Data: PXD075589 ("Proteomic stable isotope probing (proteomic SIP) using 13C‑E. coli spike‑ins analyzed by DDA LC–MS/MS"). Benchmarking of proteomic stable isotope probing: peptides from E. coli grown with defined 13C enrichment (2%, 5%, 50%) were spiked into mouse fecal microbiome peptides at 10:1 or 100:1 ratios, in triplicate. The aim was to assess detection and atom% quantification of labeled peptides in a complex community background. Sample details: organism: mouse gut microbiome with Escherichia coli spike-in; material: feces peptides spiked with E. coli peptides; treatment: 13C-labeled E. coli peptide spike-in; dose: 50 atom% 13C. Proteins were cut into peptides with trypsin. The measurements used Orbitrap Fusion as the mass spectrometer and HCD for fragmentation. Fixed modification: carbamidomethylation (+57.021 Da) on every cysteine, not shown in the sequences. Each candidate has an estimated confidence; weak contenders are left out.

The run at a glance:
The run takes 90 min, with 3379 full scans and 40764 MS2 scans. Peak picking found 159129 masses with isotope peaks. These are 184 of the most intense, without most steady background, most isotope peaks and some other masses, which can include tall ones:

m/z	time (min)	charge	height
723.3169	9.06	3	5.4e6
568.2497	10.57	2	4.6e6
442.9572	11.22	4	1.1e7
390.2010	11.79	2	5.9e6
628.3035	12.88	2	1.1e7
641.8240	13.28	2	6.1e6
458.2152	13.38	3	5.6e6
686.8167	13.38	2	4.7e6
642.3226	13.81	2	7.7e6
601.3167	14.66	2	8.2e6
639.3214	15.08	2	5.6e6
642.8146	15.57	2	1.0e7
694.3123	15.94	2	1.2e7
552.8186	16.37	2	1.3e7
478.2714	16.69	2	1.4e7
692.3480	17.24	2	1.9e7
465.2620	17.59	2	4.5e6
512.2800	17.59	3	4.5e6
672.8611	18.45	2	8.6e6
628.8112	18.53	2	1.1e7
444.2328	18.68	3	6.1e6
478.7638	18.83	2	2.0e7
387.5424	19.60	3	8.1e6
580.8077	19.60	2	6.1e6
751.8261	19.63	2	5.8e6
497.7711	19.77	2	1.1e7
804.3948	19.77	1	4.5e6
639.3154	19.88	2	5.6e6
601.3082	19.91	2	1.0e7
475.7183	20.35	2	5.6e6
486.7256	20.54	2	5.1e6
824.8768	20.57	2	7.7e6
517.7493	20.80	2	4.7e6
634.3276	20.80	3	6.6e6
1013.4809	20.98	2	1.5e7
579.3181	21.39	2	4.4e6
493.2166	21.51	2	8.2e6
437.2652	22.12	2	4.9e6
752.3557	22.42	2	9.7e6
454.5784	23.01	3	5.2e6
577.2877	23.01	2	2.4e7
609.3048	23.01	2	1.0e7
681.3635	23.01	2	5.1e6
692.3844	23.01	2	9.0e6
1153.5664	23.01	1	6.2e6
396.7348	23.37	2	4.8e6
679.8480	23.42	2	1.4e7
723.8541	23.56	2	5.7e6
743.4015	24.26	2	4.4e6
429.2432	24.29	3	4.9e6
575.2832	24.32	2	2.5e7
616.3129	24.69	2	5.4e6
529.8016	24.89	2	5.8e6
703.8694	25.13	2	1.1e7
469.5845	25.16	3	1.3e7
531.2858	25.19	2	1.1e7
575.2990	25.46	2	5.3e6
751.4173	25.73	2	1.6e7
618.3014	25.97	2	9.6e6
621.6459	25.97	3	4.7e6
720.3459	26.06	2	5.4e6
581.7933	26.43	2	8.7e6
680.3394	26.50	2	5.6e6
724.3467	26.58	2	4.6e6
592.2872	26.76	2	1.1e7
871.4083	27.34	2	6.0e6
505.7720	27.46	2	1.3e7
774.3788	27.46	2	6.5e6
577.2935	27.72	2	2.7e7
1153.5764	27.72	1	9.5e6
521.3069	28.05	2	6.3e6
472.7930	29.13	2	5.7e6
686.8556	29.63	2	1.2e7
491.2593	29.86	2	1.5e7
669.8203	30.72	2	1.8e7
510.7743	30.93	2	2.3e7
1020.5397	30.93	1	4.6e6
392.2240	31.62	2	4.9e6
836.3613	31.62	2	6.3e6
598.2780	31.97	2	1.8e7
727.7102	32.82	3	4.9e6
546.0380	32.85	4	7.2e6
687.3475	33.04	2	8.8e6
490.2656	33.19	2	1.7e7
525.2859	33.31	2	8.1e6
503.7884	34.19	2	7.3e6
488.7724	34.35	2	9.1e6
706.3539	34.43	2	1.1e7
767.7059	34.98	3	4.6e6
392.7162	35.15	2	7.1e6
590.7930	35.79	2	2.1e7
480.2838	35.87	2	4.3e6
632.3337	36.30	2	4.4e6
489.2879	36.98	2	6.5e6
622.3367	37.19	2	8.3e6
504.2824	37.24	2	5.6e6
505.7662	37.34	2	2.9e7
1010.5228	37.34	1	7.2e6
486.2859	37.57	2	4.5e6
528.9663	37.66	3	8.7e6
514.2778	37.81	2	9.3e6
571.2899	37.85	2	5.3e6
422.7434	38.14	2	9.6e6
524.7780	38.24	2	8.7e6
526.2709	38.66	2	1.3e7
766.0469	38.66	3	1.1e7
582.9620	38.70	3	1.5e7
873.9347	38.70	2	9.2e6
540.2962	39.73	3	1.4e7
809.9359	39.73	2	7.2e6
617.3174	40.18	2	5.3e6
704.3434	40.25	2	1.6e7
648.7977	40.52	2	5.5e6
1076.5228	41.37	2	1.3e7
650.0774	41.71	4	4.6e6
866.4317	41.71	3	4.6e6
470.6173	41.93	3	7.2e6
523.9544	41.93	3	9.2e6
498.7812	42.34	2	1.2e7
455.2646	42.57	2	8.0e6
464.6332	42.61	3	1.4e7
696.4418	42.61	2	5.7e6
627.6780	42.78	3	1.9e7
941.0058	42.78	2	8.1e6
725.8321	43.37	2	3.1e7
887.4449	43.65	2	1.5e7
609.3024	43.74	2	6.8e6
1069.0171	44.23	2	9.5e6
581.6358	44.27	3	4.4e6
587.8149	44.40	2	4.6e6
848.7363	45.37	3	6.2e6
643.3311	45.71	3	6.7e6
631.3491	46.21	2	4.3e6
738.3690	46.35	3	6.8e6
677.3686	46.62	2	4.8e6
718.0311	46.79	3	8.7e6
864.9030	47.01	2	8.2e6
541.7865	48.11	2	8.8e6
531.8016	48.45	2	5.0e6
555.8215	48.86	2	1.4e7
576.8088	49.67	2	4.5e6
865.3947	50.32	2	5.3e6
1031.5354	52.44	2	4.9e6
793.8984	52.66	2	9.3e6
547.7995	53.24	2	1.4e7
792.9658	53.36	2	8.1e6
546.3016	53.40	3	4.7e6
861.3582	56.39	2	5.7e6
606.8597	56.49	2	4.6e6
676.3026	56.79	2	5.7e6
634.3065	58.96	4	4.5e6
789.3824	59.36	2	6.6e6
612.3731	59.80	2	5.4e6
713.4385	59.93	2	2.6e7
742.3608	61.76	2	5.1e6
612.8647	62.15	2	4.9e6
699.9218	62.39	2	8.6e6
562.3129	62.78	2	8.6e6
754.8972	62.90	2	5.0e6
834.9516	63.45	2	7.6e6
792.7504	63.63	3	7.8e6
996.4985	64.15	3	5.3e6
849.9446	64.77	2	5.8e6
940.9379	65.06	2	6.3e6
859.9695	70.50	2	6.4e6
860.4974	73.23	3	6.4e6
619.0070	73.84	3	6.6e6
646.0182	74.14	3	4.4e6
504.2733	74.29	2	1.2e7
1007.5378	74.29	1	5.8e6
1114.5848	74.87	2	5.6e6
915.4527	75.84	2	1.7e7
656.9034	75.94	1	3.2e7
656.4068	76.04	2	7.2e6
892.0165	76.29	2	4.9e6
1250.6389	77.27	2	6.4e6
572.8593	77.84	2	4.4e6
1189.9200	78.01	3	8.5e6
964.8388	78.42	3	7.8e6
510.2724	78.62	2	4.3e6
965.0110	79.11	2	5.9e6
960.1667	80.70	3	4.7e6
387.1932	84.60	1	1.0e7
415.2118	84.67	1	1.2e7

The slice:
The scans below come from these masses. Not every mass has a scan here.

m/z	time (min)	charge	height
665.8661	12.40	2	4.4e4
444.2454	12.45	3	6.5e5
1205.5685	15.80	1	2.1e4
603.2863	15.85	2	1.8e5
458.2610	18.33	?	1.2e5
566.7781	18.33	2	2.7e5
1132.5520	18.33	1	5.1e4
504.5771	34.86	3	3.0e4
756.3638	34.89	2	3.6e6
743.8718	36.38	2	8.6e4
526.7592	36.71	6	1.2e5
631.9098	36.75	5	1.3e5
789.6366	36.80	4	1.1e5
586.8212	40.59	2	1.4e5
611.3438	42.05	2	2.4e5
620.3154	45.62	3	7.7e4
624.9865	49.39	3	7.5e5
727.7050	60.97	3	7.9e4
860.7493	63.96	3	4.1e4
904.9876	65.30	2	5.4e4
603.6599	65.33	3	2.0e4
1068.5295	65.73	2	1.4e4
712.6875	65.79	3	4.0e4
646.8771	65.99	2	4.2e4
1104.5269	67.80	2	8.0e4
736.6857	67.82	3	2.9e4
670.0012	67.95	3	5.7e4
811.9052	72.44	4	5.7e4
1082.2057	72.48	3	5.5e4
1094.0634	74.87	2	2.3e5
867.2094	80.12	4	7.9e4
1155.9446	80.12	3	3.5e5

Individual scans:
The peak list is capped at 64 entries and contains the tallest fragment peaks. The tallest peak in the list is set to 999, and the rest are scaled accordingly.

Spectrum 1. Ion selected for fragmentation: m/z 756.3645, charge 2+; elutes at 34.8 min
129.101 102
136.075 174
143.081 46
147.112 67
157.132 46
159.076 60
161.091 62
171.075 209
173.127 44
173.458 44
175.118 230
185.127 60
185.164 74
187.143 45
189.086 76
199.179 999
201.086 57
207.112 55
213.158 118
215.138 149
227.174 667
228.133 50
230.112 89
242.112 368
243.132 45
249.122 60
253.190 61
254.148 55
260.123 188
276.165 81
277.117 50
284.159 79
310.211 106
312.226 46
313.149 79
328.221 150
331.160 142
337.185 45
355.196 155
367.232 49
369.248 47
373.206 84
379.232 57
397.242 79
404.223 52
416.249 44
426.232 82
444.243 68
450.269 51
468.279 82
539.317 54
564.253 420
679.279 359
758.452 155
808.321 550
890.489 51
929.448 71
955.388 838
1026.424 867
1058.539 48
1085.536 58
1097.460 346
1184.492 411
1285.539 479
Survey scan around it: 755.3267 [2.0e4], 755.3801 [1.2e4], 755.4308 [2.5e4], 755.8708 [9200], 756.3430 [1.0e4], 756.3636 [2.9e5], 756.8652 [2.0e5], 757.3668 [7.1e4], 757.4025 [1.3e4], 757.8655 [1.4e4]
Fragment annotation: 175.118 y_1, 276.165 y_2, 404.223 y_3, 564.253 y_4, 679.279 y_5, 808.321 y_6, 955.388 y_7, 1026.424 y_8, 1097.460 y_9, 1184.492 y_10, 1285.539 y_11, 227.174 b_2, 328.221 b_3, 310.211 b_3-H2O, 397.242 b_4-H2O, 468.279 b_5-H2O, 539.317 b_6-H2O, 199.179 a_2, 143.081 int AA, 159.076 int SA, 161.091 int TS-CO, 171.075 int TS-H2O, 187.143 int LT-CO, 189.086 int TS, 215.138 int LT, 230.112 int QT, 242.112 int TSA-H2O, 249.122 int FE-CO, 260.123 int TSA, 277.117 int FE, 331.160 int TSAA, 373.206 int LTSA
Hits:
1) LLTSAAFEDCQTR (confidence 99%)

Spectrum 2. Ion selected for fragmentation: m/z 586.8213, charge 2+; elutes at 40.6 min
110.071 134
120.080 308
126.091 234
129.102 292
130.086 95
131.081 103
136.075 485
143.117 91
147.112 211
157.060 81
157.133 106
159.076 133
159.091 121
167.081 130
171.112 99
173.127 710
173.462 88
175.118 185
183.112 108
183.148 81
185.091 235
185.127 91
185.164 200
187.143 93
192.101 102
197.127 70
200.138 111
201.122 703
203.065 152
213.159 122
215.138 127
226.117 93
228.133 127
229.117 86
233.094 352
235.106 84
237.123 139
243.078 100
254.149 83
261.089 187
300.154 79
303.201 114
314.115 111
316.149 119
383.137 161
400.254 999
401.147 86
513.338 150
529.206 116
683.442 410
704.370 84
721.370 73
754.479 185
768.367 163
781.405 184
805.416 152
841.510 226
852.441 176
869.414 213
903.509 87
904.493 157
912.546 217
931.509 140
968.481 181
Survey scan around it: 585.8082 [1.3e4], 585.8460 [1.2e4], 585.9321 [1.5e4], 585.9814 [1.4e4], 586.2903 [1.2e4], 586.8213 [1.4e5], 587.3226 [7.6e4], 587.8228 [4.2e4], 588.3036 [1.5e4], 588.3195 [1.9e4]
Fragment annotation: 147.112 y_1, 303.201 y_3, 400.254 y_4, 513.338 y_5, 683.442 y_7, 754.479 y_8, 841.510 y_9, 912.546 y_10, 261.089 b_2, 129.102 y_1-H2O, 130.086 y_1-NH3, 243.078 b_2-H2O, 314.115 b_3-H2O, 401.147 b_4-H2O, 529.206 b_6-H2O, 233.094 a_2, 254.149 int PGV
Hits:
1) EMASAGLIPGVK (confidence 99%)

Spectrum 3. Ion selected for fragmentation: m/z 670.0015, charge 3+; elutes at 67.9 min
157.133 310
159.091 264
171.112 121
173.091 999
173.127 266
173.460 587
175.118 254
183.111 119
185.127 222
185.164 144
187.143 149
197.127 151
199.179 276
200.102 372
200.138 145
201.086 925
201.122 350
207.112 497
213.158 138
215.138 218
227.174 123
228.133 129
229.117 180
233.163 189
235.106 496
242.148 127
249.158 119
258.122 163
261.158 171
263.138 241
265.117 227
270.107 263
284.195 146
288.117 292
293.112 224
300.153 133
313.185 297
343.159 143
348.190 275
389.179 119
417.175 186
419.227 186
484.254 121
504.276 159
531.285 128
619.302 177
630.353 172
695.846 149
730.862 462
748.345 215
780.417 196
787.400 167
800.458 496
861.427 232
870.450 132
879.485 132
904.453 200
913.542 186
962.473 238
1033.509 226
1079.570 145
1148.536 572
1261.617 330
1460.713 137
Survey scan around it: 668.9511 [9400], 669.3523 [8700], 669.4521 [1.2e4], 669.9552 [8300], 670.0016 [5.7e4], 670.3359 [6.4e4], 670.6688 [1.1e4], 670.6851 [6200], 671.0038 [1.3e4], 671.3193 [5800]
Fragment annotation: 504.276 y_4, 748.345 y_6, 861.427 y_7, 962.473 y_8, 1033.509 y_9, 1148.536 y_10, 1261.617 y_11, 1460.713 y_13, 730.862 y_13^2, 787.400 y_14^2, 904.453 y_16^2, 201.086 b_2, 288.117 b_3, 619.302 b_6, 270.107 b_3-H2O, 417.175 b_4-H2O, 173.091 a_2, 300.153 int IDA, 313.185 int IAQ, 348.190 int SFI, 419.227 int SFIA
Hits:
1) AESFIAQIDATLEDNKDK (confidence 99%)

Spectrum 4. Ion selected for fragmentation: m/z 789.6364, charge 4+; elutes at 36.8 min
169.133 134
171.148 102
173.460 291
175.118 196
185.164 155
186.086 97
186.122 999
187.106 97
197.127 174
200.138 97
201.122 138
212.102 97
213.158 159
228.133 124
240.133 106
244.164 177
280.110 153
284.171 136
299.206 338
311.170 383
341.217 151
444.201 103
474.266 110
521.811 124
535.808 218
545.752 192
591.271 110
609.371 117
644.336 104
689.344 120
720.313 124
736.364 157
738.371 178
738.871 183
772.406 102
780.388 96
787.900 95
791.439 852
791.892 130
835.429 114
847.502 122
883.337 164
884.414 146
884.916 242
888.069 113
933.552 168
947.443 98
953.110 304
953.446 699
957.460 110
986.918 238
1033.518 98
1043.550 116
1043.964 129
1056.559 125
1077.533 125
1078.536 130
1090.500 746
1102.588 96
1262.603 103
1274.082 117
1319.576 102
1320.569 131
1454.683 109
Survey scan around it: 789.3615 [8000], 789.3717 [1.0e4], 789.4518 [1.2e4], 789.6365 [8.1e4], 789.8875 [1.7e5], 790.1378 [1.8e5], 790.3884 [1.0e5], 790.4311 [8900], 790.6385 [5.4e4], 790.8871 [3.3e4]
Fragment annotation: 284.171 y_2, 444.201 y_3, 591.271 y_4, 720.313 y_5, 1090.500 y_9, 545.752 y_9^2, 1319.576 y_12, 1274.082 y_23^2, 953.110 y_26^3, 299.206 b_3, 609.371 b_6, 933.552 b_9, 535.808 b_10^2, 1033.518 b_20^2, 689.344 b_20^3, 311.170 int PVN, 953.446 y_26^3 iso1, 1320.569 y_12 iso1
Hits:
1) LGKPVNPNLHVGICGE(me)HGGDPSSVEFCHK (confidence 25%)
2) LGKPVNPNLHVGICGEHGGD(me)PSSVEFCHK (confidence 5%)
The doubt is over which residue is modified.

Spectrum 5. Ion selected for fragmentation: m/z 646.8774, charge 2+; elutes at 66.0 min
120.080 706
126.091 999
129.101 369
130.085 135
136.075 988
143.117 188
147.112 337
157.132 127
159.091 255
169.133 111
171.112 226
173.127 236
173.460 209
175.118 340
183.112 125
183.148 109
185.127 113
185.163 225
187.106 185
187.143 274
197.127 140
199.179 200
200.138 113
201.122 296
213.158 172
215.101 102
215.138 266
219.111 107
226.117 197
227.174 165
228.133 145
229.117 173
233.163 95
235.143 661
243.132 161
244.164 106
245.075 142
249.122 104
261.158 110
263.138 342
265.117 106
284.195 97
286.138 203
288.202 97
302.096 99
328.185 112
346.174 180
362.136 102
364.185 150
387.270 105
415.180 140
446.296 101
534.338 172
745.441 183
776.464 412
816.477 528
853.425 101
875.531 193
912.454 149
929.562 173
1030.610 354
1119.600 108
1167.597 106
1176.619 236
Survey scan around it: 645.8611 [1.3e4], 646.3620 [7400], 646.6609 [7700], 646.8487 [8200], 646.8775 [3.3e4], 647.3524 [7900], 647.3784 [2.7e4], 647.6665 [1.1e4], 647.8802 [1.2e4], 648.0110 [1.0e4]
Fragment annotation: 147.112 y_1, 446.296 y_4, 745.441 y_7, 816.477 y_8, 929.562 y_9, 1030.610 y_10, 263.138 b_2, 364.185 b_3, 129.101 y_1-H2O, 130.085 y_1-NH3, 346.174 b_3-H2O, 235.143 a_2, 136.075 Imm-Y
Hits:
1) VYTLAEAVSLVK (confidence 99%)

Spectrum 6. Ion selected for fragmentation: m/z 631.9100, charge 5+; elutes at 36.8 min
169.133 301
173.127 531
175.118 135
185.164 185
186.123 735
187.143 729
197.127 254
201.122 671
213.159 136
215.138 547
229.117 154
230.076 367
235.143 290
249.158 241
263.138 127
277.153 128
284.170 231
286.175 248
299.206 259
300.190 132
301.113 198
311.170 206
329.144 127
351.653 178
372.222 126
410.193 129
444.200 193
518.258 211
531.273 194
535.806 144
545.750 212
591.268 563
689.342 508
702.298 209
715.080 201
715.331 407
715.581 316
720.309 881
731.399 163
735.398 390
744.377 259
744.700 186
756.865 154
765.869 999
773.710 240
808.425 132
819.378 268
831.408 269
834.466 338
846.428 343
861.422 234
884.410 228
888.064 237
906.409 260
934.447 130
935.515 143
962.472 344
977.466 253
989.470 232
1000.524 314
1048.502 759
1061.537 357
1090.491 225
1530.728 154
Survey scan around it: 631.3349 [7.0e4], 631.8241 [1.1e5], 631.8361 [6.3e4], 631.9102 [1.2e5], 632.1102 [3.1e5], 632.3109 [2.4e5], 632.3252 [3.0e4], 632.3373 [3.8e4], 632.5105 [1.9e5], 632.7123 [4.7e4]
Fragment annotation: 284.170 y_2, 444.200 y_3, 591.268 y_4, 720.309 y_5, 819.378 y_6, 410.193 y_6^2, 906.409 y_7, 1090.491 y_9, 545.750 y_9^2, 299.206 b_3, 535.806 b_10^2, 689.342 b_20^3, 702.298 y_5-H2O, 351.653 y_5-H2O^2, 311.170 int PVN
Hits:
1) LGKPVNPNLHVGICGEHGGD(me)PSSVEFCHK (confidence 25%)
2) LGKPVNPNLHVGICGE(me)HGGDPSSVEFCHK (confidence 10%)
The doubt is over which residue is modified.

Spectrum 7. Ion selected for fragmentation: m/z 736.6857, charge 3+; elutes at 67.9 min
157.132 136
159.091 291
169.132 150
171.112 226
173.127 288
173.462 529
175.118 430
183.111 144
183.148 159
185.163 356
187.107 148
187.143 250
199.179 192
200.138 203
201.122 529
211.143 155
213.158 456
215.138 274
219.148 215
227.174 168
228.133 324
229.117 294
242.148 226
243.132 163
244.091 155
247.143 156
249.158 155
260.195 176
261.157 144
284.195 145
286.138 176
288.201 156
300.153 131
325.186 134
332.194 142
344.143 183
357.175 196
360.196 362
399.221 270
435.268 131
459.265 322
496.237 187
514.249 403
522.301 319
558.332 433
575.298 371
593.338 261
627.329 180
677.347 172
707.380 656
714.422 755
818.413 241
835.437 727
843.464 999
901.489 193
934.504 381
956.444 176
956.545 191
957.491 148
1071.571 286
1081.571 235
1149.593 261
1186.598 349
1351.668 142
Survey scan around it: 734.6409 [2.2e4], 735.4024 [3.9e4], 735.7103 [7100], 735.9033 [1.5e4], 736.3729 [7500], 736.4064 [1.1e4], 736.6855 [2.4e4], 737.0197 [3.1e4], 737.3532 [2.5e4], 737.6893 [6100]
Fragment annotation: 175.118 y_1, 288.201 y_2, 435.268 y_3, 522.301 y_4, 593.338 y_5, 707.380 y_6, 835.437 y_7, 934.504 y_8, 1081.571 y_9, 818.413 y_7-NH3, 357.175 int NEL
Hits:
1) TTNELACSSYFVQNASFLR (confidence 99%)

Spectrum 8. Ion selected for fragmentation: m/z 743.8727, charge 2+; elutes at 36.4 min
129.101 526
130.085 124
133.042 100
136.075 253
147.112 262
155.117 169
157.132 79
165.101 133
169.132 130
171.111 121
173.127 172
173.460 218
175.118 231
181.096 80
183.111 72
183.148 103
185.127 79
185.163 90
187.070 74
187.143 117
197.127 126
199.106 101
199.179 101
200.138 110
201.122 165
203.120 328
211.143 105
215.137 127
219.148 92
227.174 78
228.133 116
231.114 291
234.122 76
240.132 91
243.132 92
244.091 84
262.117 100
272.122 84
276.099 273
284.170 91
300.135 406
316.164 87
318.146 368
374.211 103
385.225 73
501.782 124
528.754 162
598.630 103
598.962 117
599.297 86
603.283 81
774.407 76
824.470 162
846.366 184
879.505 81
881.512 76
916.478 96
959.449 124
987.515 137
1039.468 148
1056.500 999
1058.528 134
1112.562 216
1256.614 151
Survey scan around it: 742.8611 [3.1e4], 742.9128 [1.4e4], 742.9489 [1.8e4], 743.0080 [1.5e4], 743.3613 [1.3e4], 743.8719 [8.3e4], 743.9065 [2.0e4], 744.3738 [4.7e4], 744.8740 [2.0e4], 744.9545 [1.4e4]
Fragment annotation: 175.118 y_1, 374.211 y_3, 603.283 y_5, 846.366 y_7, 959.449 y_8, 1056.500 y_9, 528.754 y_9^2, 1256.614 y_11, 231.114 b_2, 318.146 b_3, 1039.468 y_9-NH3, 300.135 b_3-H2O, 203.120 a_2
Hits:
1) VMSLPLNENDQAR (confidence 99%)

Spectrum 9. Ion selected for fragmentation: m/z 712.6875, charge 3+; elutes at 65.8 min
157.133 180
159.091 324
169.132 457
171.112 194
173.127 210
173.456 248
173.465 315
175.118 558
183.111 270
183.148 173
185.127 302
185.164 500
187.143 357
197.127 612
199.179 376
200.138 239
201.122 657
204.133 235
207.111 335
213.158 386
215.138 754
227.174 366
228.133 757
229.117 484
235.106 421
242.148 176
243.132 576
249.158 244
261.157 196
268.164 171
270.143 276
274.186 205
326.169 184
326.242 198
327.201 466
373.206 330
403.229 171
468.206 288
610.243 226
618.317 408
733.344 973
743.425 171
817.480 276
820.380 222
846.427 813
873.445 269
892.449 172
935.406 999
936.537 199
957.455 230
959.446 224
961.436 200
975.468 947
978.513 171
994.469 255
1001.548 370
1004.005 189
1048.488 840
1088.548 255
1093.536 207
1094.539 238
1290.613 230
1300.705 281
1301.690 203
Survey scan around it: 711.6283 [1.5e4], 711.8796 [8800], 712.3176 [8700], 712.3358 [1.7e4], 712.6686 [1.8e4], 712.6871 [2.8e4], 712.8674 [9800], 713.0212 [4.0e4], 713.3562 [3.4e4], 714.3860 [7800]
Fragment annotation: 175.118 y_1, 274.186 y_2, 403.229 y_3, 618.317 y_5, 733.344 y_6, 846.427 y_7, 975.468 y_8, 1088.548 y_9, 229.117 b_2, 610.243 b_5, 820.380 b_7, 935.406 b_8, 468.206 b_8^2, 1048.488 b_9, 1290.613 b_11, 957.455 y_8-H2O, 201.122 a_2, 326.169 int DPI
Hits:
1) LDHEDPIDILEIDNTEVR (confidence 99%)

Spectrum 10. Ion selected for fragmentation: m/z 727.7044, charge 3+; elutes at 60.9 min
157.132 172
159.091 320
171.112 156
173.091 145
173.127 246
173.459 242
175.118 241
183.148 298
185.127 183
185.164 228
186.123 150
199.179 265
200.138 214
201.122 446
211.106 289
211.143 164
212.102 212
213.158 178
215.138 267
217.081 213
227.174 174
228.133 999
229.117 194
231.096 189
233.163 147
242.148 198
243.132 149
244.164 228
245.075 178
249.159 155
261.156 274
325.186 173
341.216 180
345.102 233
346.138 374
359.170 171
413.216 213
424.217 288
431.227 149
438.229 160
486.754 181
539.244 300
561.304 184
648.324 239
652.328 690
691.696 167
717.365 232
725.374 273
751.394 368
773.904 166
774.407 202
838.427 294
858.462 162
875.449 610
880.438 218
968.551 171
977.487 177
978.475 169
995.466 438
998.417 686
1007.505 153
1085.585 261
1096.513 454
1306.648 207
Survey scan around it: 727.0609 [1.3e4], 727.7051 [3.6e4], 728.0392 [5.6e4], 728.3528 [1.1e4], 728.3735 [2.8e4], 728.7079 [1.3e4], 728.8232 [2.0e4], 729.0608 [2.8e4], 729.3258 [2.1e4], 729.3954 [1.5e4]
Fragment annotation: 261.156 y_2, 424.217 y_3, 539.244 y_4, 652.328 y_5, 751.394 y_6, 880.438 y_7, 995.466 y_8, 1096.513 y_9, 1306.648 y_11, 977.487 y_17^2, 228.133 b_2, 875.449 b_8, 438.229 b_8^2, 486.754 b_9^2, 1085.585 b_10, 211.106 b_2-NH3, 200.138 a_2, 159.091 Imm-W
Hits:
1) VQVGPHWAPITDEVLDYNK (confidence 99%)

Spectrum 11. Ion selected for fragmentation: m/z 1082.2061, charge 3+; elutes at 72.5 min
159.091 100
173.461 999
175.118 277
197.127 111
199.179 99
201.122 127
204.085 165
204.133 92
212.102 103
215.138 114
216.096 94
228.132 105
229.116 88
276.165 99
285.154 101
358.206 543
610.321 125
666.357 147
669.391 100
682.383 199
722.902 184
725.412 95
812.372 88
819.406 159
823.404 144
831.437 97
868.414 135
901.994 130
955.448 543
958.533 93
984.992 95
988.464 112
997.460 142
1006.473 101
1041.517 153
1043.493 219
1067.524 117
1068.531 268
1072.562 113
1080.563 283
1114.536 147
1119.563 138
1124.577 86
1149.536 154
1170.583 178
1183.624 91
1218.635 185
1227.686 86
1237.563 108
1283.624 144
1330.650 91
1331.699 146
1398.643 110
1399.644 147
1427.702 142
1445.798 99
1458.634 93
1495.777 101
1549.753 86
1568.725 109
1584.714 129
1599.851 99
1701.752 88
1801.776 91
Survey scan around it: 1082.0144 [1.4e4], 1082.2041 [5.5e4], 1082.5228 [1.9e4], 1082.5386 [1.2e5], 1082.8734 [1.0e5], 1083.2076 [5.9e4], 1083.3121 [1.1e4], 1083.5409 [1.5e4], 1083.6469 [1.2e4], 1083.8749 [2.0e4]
Fragment annotation: 868.414 y_7, 955.448 y_8, 1068.531 y_9, 1283.624 y_11, 1398.643 y_12, 1584.714 y_14, 1006.473 b_9, 1119.563 b_10, 1218.635 b_11, 1331.699 b_12, 666.357 b_12^2, 722.902 b_13^2, 1549.753 b_28^2, 988.464 b_9-H2O, 1399.644 y_12 iso1
Hits:
1) KKYPTDGSEIVLLTDGEDNTISSCFDLVK (confidence 90%)

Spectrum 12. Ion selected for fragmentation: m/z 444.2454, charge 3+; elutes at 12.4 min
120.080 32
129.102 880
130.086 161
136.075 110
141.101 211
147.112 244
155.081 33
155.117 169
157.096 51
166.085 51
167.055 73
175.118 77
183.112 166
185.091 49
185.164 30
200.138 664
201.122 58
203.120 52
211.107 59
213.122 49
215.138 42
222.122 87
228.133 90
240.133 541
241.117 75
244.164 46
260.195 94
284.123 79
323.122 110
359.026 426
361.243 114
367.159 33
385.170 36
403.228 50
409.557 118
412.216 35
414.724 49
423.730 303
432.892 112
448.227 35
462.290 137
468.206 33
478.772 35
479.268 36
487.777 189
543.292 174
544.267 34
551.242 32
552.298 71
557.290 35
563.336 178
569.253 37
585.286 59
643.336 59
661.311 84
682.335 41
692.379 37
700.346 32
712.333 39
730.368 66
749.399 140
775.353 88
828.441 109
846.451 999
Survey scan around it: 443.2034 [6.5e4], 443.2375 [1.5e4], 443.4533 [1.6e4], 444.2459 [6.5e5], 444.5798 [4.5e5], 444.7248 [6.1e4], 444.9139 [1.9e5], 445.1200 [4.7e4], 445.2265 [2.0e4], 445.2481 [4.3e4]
Fragment annotation: 147.112 y_1, 260.195 y_2, 361.243 y_3, 462.290 y_4, 563.336 y_5, 692.379 y_6, 749.399 y_7, 846.451 y_8, 423.730 y_8^2, 487.777 y_9^2, 552.298 y_10^2, 228.133 b_2, 129.102 y_1-H2O, 130.086 y_1-NH3, 828.441 y_8-H2O, 414.724 y_8-H2O^2, 478.772 y_9-H2O^2, 479.268 y_9-NH3^2, 543.292 y_10-H2O^2, 211.107 b_2-NH3, 200.138 a_2, 155.081 int PG, 215.138 int TL, 284.123 int PGE, 385.170 int PGET, 412.216 int EKPG
Hits:
1) NIEKPGETTTLK (confidence 99%)

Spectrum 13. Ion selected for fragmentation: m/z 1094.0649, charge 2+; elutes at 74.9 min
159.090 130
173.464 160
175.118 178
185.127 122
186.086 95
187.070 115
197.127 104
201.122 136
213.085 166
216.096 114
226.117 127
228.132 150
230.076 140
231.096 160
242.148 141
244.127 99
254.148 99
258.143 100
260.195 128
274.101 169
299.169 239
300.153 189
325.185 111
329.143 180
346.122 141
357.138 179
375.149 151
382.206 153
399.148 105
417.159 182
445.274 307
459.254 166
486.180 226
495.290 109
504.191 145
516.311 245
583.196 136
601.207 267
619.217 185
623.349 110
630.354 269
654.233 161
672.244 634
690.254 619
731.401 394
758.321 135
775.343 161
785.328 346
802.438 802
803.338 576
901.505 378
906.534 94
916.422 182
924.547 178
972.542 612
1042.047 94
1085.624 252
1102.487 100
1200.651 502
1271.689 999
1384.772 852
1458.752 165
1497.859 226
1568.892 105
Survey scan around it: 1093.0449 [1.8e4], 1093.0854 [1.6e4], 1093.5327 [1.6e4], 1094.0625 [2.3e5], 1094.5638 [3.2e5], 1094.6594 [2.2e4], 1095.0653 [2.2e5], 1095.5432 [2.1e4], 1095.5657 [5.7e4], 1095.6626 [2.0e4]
Fragment annotation: 260.195 y_2, 445.274 y_4, 516.311 y_5, 630.354 y_6, 731.401 y_7, 802.438 y_8, 901.505 y_9, 972.542 y_10, 1085.624 y_11, 1200.651 y_12, 1271.689 y_13, 1384.772 y_14, 1497.859 y_15, 1568.892 y_16, 274.101 b_3, 375.149 b_4, 504.191 b_5, 619.217 b_6, 690.254 b_7, 803.338 b_8, 916.422 b_9, 1102.487 b_11, 357.138 b_4-H2O, 486.180 b_5-H2O, 601.207 b_6-H2O, 672.244 b_7-H2O, 785.328 b_8-H2O, 775.343 a_8, 185.127 int AL, 186.086 int NA, 187.070 int GE, 213.085 int ET-H2O, 216.096 int TN, 231.096 int ET, 242.148 int QI, 299.169 int GQI, 300.153 int DAL, 346.122 int TED, 417.159 int GETE
Hits:
1) SGETEDALIADIAVATNAGQIK (confidence 75%)

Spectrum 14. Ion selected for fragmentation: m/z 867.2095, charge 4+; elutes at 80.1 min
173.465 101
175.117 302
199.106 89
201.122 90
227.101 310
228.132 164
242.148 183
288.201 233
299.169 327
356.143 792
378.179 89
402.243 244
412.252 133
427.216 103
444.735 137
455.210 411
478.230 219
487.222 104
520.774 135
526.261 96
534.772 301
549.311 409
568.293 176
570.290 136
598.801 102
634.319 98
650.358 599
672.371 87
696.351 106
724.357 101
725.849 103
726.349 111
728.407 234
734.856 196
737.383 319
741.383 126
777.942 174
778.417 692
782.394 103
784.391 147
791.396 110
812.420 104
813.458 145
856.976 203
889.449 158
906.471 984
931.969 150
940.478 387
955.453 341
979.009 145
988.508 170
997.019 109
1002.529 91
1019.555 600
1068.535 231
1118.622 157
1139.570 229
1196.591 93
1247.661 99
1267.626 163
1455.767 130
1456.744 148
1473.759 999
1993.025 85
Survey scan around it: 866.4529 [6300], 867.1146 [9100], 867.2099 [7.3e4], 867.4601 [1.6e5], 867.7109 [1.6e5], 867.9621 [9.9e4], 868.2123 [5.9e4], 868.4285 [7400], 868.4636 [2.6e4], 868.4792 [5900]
Fragment annotation: 175.117 y_1, 288.201 y_2, 402.243 y_3, 549.311 y_4, 650.358 y_5, 778.417 y_6, 906.471 y_7, 1019.555 y_8, 1118.622 y_9, 1247.661 y_10, 1473.759 y_12, 737.383 y_12^2, 487.222 b_4, 784.391 b_7, 955.453 b_9, 478.230 b_9^2, 1068.535 b_10, 534.772 b_10^2, 1139.570 b_11, 570.290 b_11^2, 1196.591 b_12, 598.801 b_12^2, 1267.626 b_13, 634.319 b_13^2, 734.856 b_15^2, 791.396 b_16^2, 940.478 b_19^2, 1993.025 b_20, 997.019 b_20^2, 889.449 y_7-NH3, 444.735 y_7-H2O^2, 1002.529 y_8-NH3, 1456.744 y_12-NH3, 526.261 b_10-NH3^2, 725.849 b_15-H2O^2, 726.349 b_15-NH3^2, 782.394 b_16-H2O^2, 931.969 b_19-NH3^2, 988.508 b_20-NH3^2, 199.106 int PE-CO, 201.122 int SI, 227.101 int PE, 228.132 int NL, 242.148 int IQ, 299.169 int NLA, 356.143 int PEE, 412.252 int LLNA, 455.210 int PEEV, 568.293 int PEEVI, 696.351 int PEEVIQ
Hits:
1) TNDRPSIGNLAGANSLLNALPEEVIQQTFNLR (confidence 99%)

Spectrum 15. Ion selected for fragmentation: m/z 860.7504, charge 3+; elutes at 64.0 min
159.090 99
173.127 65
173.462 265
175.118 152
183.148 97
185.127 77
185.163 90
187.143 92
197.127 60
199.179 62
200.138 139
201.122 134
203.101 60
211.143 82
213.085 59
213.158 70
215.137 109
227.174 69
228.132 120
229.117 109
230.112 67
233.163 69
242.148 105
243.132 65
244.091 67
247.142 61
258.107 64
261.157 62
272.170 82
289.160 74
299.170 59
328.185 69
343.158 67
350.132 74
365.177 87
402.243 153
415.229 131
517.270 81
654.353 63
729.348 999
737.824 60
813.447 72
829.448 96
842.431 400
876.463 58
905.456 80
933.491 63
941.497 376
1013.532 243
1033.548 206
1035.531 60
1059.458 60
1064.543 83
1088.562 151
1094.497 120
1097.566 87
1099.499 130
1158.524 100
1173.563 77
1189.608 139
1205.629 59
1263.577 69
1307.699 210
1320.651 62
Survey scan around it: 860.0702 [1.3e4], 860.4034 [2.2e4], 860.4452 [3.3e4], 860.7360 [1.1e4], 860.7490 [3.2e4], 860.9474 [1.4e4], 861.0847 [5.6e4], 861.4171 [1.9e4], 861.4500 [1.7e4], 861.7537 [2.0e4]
Fragment annotation: 175.118 y_1, 289.160 y_3, 402.243 y_4, 517.270 y_5, 729.348 y_7, 365.177 y_7^2, 842.431 y_8, 941.497 y_9, 1088.562 y_10, 1189.608 y_11, 242.148 b_3, 1099.499 b_11, 737.824 b_14-H2O^2, 228.132 int IGG, 343.158 int DIGG, 350.132 int EGY
Hits:
1) GALKPMADEEGYETFVIPDDIGGR (confidence 90%)

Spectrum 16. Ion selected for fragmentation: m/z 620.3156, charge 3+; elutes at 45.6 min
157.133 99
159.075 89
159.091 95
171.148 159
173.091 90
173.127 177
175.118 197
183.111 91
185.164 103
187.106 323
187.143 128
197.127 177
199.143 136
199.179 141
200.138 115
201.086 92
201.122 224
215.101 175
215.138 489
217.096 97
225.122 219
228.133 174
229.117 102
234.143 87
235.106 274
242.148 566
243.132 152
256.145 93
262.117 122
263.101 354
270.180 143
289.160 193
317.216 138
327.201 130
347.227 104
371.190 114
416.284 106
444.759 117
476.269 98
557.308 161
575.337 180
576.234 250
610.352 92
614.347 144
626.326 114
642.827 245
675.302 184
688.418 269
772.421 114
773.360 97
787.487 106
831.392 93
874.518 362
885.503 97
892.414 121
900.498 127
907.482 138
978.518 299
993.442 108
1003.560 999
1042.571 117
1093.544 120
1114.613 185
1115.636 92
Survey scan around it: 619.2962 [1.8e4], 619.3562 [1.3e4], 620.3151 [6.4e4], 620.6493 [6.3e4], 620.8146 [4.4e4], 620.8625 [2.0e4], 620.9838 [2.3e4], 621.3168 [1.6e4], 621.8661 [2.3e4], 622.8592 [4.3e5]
Fragment annotation: 175.118 y_1, 289.160 y_2, 576.234 y_5, 675.302 y_6, 831.392 y_8, 642.827 y_12^2, 215.101 b_2, 187.106 a_2
Hits:
1) VDFNVPIKDGVVGDDNR (confidence 90%)

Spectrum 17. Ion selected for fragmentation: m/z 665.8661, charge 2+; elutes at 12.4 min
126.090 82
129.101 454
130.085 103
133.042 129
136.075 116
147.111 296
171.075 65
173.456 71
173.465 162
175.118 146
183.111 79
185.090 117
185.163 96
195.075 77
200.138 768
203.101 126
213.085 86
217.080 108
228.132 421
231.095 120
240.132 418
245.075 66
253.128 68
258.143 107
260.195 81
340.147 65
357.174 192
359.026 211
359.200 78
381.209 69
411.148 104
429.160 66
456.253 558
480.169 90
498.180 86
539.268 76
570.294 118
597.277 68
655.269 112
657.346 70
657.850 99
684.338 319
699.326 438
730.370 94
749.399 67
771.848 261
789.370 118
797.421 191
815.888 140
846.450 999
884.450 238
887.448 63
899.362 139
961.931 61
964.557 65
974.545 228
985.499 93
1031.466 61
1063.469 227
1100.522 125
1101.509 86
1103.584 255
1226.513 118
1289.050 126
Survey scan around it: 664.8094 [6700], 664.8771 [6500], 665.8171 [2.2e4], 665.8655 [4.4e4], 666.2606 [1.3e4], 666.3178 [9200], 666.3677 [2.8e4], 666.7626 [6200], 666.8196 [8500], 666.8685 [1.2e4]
Same neutral mass as scan 12, at another charge and at about the same time. Recurring here: scan 12's b_2, y_1, y_2, y_7 and y_8.
Fragment annotation: 147.111 y_1, 260.195 y_2, 749.399 y_7, 846.450 y_8, 974.545 y_9, 1103.584 y_10, 228.132 b_2, 357.174 b_3, 129.101 y_1-H2O, 130.085 y_1-NH3, 340.147 b_3-NH3, 200.138 a_2, 657.346 precursor-NH3^2, 657.850 precursor-NH3^2 iso1
Hits:
1) NIEKPGETTTLK (confidence 99%)

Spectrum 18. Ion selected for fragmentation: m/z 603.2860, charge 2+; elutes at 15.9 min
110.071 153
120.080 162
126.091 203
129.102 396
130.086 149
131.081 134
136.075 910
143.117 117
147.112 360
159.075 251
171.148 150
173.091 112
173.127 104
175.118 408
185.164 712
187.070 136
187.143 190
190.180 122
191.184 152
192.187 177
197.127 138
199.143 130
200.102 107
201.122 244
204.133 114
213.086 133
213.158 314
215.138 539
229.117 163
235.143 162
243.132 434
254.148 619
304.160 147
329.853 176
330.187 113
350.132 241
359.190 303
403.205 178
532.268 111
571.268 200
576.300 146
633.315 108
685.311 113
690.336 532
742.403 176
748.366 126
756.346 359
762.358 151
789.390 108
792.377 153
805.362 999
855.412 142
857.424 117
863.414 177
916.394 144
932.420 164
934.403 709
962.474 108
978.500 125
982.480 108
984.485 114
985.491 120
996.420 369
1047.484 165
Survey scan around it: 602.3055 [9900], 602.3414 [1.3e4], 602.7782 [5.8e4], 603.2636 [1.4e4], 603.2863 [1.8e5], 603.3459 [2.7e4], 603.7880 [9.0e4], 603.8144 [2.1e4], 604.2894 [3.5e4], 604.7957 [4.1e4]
Fragment annotation: 175.118 y_1, 304.160 y_2, 532.268 y_4, 633.315 y_5, 690.336 y_6, 805.362 y_7, 934.403 y_8, 1047.484 y_9, 159.075 b_2, 916.394 y_8-H2O, 254.148 b_3-H2O, 131.081 a_2
Hits:
1) GTLEDGTEVER (confidence 99%)

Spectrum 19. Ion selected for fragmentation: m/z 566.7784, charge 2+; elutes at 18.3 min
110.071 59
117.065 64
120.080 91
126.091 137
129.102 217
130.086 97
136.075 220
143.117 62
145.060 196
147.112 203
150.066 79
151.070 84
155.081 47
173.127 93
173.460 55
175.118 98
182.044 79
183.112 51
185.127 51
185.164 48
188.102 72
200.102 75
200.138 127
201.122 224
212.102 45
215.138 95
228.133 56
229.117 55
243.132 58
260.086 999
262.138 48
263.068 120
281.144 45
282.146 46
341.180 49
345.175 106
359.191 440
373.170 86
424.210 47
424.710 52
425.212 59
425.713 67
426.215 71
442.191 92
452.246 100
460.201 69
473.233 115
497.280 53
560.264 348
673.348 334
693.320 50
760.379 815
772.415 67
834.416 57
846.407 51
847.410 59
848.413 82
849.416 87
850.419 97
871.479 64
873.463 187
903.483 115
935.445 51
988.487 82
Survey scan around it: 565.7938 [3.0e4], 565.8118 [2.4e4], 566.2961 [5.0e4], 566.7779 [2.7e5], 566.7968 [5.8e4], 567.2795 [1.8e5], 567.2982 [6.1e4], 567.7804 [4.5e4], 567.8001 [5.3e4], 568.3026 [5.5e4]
Fragment annotation: 147.112 y_1, 262.138 y_2, 359.191 y_3, 473.233 y_4, 560.264 y_5, 673.348 y_6, 760.379 y_7, 873.463 y_8, 988.487 y_9, 145.060 b_2, 260.086 b_3, 373.170 b_4, 460.201 b_5, 129.102 y_1-H2O, 130.086 y_1-NH3, 341.180 y_3-H2O, 442.191 b_5-H2O, 117.065 a_2, 345.175 a_4, 173.127 int LS-CO, 183.112 int LS-H2O, 201.122 int LS, 212.102 int NP, 229.117 int DL
Hits:
1) SGDLSLSNPDK (confidence 99%)

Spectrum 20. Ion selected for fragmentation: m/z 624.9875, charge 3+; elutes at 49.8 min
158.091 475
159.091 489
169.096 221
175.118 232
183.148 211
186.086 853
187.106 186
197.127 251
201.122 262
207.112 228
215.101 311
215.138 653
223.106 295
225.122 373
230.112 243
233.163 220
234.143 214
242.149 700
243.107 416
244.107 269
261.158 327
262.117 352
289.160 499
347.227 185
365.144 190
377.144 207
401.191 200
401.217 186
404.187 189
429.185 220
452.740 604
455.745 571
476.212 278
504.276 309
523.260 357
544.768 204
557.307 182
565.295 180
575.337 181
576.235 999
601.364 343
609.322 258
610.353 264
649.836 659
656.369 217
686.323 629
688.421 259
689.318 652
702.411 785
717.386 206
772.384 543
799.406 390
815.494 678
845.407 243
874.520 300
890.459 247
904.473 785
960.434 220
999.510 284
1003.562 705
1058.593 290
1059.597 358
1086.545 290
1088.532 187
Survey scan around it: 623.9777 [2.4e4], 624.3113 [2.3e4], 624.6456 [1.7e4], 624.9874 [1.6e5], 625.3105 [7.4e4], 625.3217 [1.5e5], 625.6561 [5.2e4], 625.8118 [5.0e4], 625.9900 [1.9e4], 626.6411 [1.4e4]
Fragment annotation: nothing assigned
Hits: unassigned

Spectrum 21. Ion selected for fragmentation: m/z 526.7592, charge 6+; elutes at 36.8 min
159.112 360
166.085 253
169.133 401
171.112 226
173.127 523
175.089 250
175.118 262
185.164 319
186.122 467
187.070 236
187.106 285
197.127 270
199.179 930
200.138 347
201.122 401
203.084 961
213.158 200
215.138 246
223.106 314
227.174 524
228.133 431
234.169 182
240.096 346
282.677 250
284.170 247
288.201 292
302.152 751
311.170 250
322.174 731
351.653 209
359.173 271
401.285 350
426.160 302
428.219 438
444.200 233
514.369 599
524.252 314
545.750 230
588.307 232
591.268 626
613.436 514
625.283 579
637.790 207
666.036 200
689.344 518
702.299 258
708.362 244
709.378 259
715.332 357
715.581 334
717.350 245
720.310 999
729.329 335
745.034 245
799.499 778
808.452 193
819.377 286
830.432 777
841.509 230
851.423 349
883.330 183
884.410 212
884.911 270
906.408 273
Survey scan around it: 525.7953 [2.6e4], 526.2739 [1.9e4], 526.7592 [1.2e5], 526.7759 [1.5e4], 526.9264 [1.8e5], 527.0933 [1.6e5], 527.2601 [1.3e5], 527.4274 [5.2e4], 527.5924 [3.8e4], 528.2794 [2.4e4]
Fragment annotation: 284.170 y_2, 444.200 y_3, 591.268 y_4, 720.310 y_5, 819.377 y_6, 906.408 y_7, 545.750 y_9^2, 171.112 b_2, 689.344 b_20^3, 702.299 y_5-H2O, 351.653 y_5-H2O^2
Hits:
1) LGKPVNPNLHVGICGEHGGD(me)PSSVEFCHK (confidence 25%)
2) LGKPVNPNLHVGICGE(me)HGGDPSSVEFCHK (confidence 10%)
The doubt is over which residue is modified.

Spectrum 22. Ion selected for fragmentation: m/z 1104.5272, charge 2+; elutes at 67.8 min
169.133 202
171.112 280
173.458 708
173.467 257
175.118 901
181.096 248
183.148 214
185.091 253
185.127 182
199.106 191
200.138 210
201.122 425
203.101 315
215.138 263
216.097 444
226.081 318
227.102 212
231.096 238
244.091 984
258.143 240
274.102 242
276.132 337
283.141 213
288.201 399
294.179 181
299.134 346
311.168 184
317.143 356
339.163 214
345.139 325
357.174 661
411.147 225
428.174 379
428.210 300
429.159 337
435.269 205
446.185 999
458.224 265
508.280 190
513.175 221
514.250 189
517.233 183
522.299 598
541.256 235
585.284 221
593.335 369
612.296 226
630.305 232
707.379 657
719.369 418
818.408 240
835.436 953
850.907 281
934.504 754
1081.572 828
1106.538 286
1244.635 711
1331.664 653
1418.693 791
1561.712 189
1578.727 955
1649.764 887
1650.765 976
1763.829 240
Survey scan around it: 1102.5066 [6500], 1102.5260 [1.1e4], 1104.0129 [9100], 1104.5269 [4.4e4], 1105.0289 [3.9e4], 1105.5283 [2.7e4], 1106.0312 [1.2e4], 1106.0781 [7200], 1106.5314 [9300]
The same neutral mass as scan 7, in a different charge state and at about the same time. Shared peaks include scan 7's y_2, y_3, y_4, y_5, y_6, y_7, y_8 and y_9.
Fragment annotation: 175.118 y_1, 288.201 y_2, 435.269 y_3, 522.299 y_4, 593.335 y_5, 707.379 y_6, 835.436 y_7, 934.504 y_8, 1081.572 y_9, 1244.635 y_10, 1331.664 y_11, 1418.693 y_12, 1578.727 y_13, 1649.764 y_14, 203.101 b_2, 317.143 b_3, 446.185 b_4, 630.305 b_6, 818.408 y_7-NH3, 1561.712 y_13-NH3, 185.091 b_2-H2O, 299.134 b_3-H2O, 428.174 b_4-H2O, 429.159 b_4-NH3, 541.256 b_5-H2O, 612.296 b_6-H2O, 185.127 int LA, 216.097 int TN, 226.081 int NE-H2O, 244.091 int NE, 339.163 int NEL-H2O, 345.139 int TNE, 357.174 int NEL, 428.210 int NELA, 458.224 int TNEL, 1650.765 y_14 iso1
Hits:
1) TTNELACSSYFVQNASFLR (confidence 99%)

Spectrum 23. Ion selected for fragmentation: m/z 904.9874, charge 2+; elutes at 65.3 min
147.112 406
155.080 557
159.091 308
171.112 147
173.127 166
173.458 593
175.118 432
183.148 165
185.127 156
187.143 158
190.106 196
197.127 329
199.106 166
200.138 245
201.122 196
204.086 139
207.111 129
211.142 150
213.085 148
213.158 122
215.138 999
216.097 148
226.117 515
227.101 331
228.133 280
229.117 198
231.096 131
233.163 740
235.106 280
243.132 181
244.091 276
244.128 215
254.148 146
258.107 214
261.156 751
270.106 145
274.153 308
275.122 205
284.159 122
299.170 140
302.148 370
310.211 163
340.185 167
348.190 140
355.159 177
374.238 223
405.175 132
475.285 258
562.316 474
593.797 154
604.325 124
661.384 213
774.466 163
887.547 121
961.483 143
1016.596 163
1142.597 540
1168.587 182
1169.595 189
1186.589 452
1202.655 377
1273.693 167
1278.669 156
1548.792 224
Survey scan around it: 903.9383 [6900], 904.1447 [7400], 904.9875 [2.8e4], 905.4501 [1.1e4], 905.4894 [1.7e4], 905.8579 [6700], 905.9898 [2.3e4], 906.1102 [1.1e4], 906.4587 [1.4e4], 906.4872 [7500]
Fragment annotation: 147.112 y_1, 374.238 y_3, 475.285 y_4, 562.316 y_5, 661.384 y_6, 774.466 y_7, 887.547 y_8, 1016.596 y_9, 1202.655 y_11, 1273.693 y_12, 261.156 b_2, 348.190 b_3, 1548.792 b_15, 244.128 y_2-NH3, 233.163 a_2, 258.107 int AGE
Hits:
1) IFSSTAGEEILVSTINK (confidence 99%)

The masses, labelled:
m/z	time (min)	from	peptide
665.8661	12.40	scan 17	NIEKPGETTTLK
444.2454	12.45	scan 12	NIEKPGETTTLK
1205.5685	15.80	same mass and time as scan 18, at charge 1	GTLEDGTEVER
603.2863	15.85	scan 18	GTLEDGTEVER
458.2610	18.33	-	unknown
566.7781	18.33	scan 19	SGDLSLSNPDK
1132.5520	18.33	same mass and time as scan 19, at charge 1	SGDLSLSNPDK
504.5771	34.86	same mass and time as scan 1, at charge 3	LLTSAAFEDCQTR
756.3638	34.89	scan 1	LLTSAAFEDCQTR
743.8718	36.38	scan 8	VMSLPLNENDQAR
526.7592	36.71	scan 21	LGKPVNPNLHVGICGEHGGD(me)PSSVEFCHK (only a guess)
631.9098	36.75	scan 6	LGKPVNPNLHVGICGEHGGD(me)PSSVEFCHK (only a guess)
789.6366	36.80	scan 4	LGKPVNPNLHVGICGE(me)HGGDPSSVEFCHK (only a guess)
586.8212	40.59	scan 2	EMASAGLIPGVK
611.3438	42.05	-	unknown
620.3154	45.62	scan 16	VDFNVPIKDGVVGDDNR
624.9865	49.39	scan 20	unknown
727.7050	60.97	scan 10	VQVGPHWAPITDEVLDYNK
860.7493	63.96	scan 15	GALKPMADEEGYETFVIPDDIGGR
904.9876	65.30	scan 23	IFSSTAGEEILVSTINK
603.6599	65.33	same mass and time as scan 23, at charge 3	IFSSTAGEEILVSTINK
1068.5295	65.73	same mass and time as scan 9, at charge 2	LDHEDPIDILEIDNTEVR
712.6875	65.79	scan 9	LDHEDPIDILEIDNTEVR
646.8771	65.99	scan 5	VYTLAEAVSLVK
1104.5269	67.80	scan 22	TTNELACSSYFVQNASFLR
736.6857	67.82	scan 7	TTNELACSSYFVQNASFLR
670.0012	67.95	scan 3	AESFIAQIDATLEDNKDK
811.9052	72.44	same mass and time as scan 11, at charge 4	KKYPTDGSEIVLLTDGEDNTISSCFDLVK
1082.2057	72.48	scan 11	KKYPTDGSEIVLLTDGEDNTISSCFDLVK
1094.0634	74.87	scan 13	SGETEDALIADIAVATNAGQIK (uncertain)
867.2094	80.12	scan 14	TNDRPSIGNLAGANSLLNALPEEVIQQTFNLR
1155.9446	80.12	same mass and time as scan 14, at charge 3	TNDRPSIGNLAGANSLLNALPEEVIQQTFNLR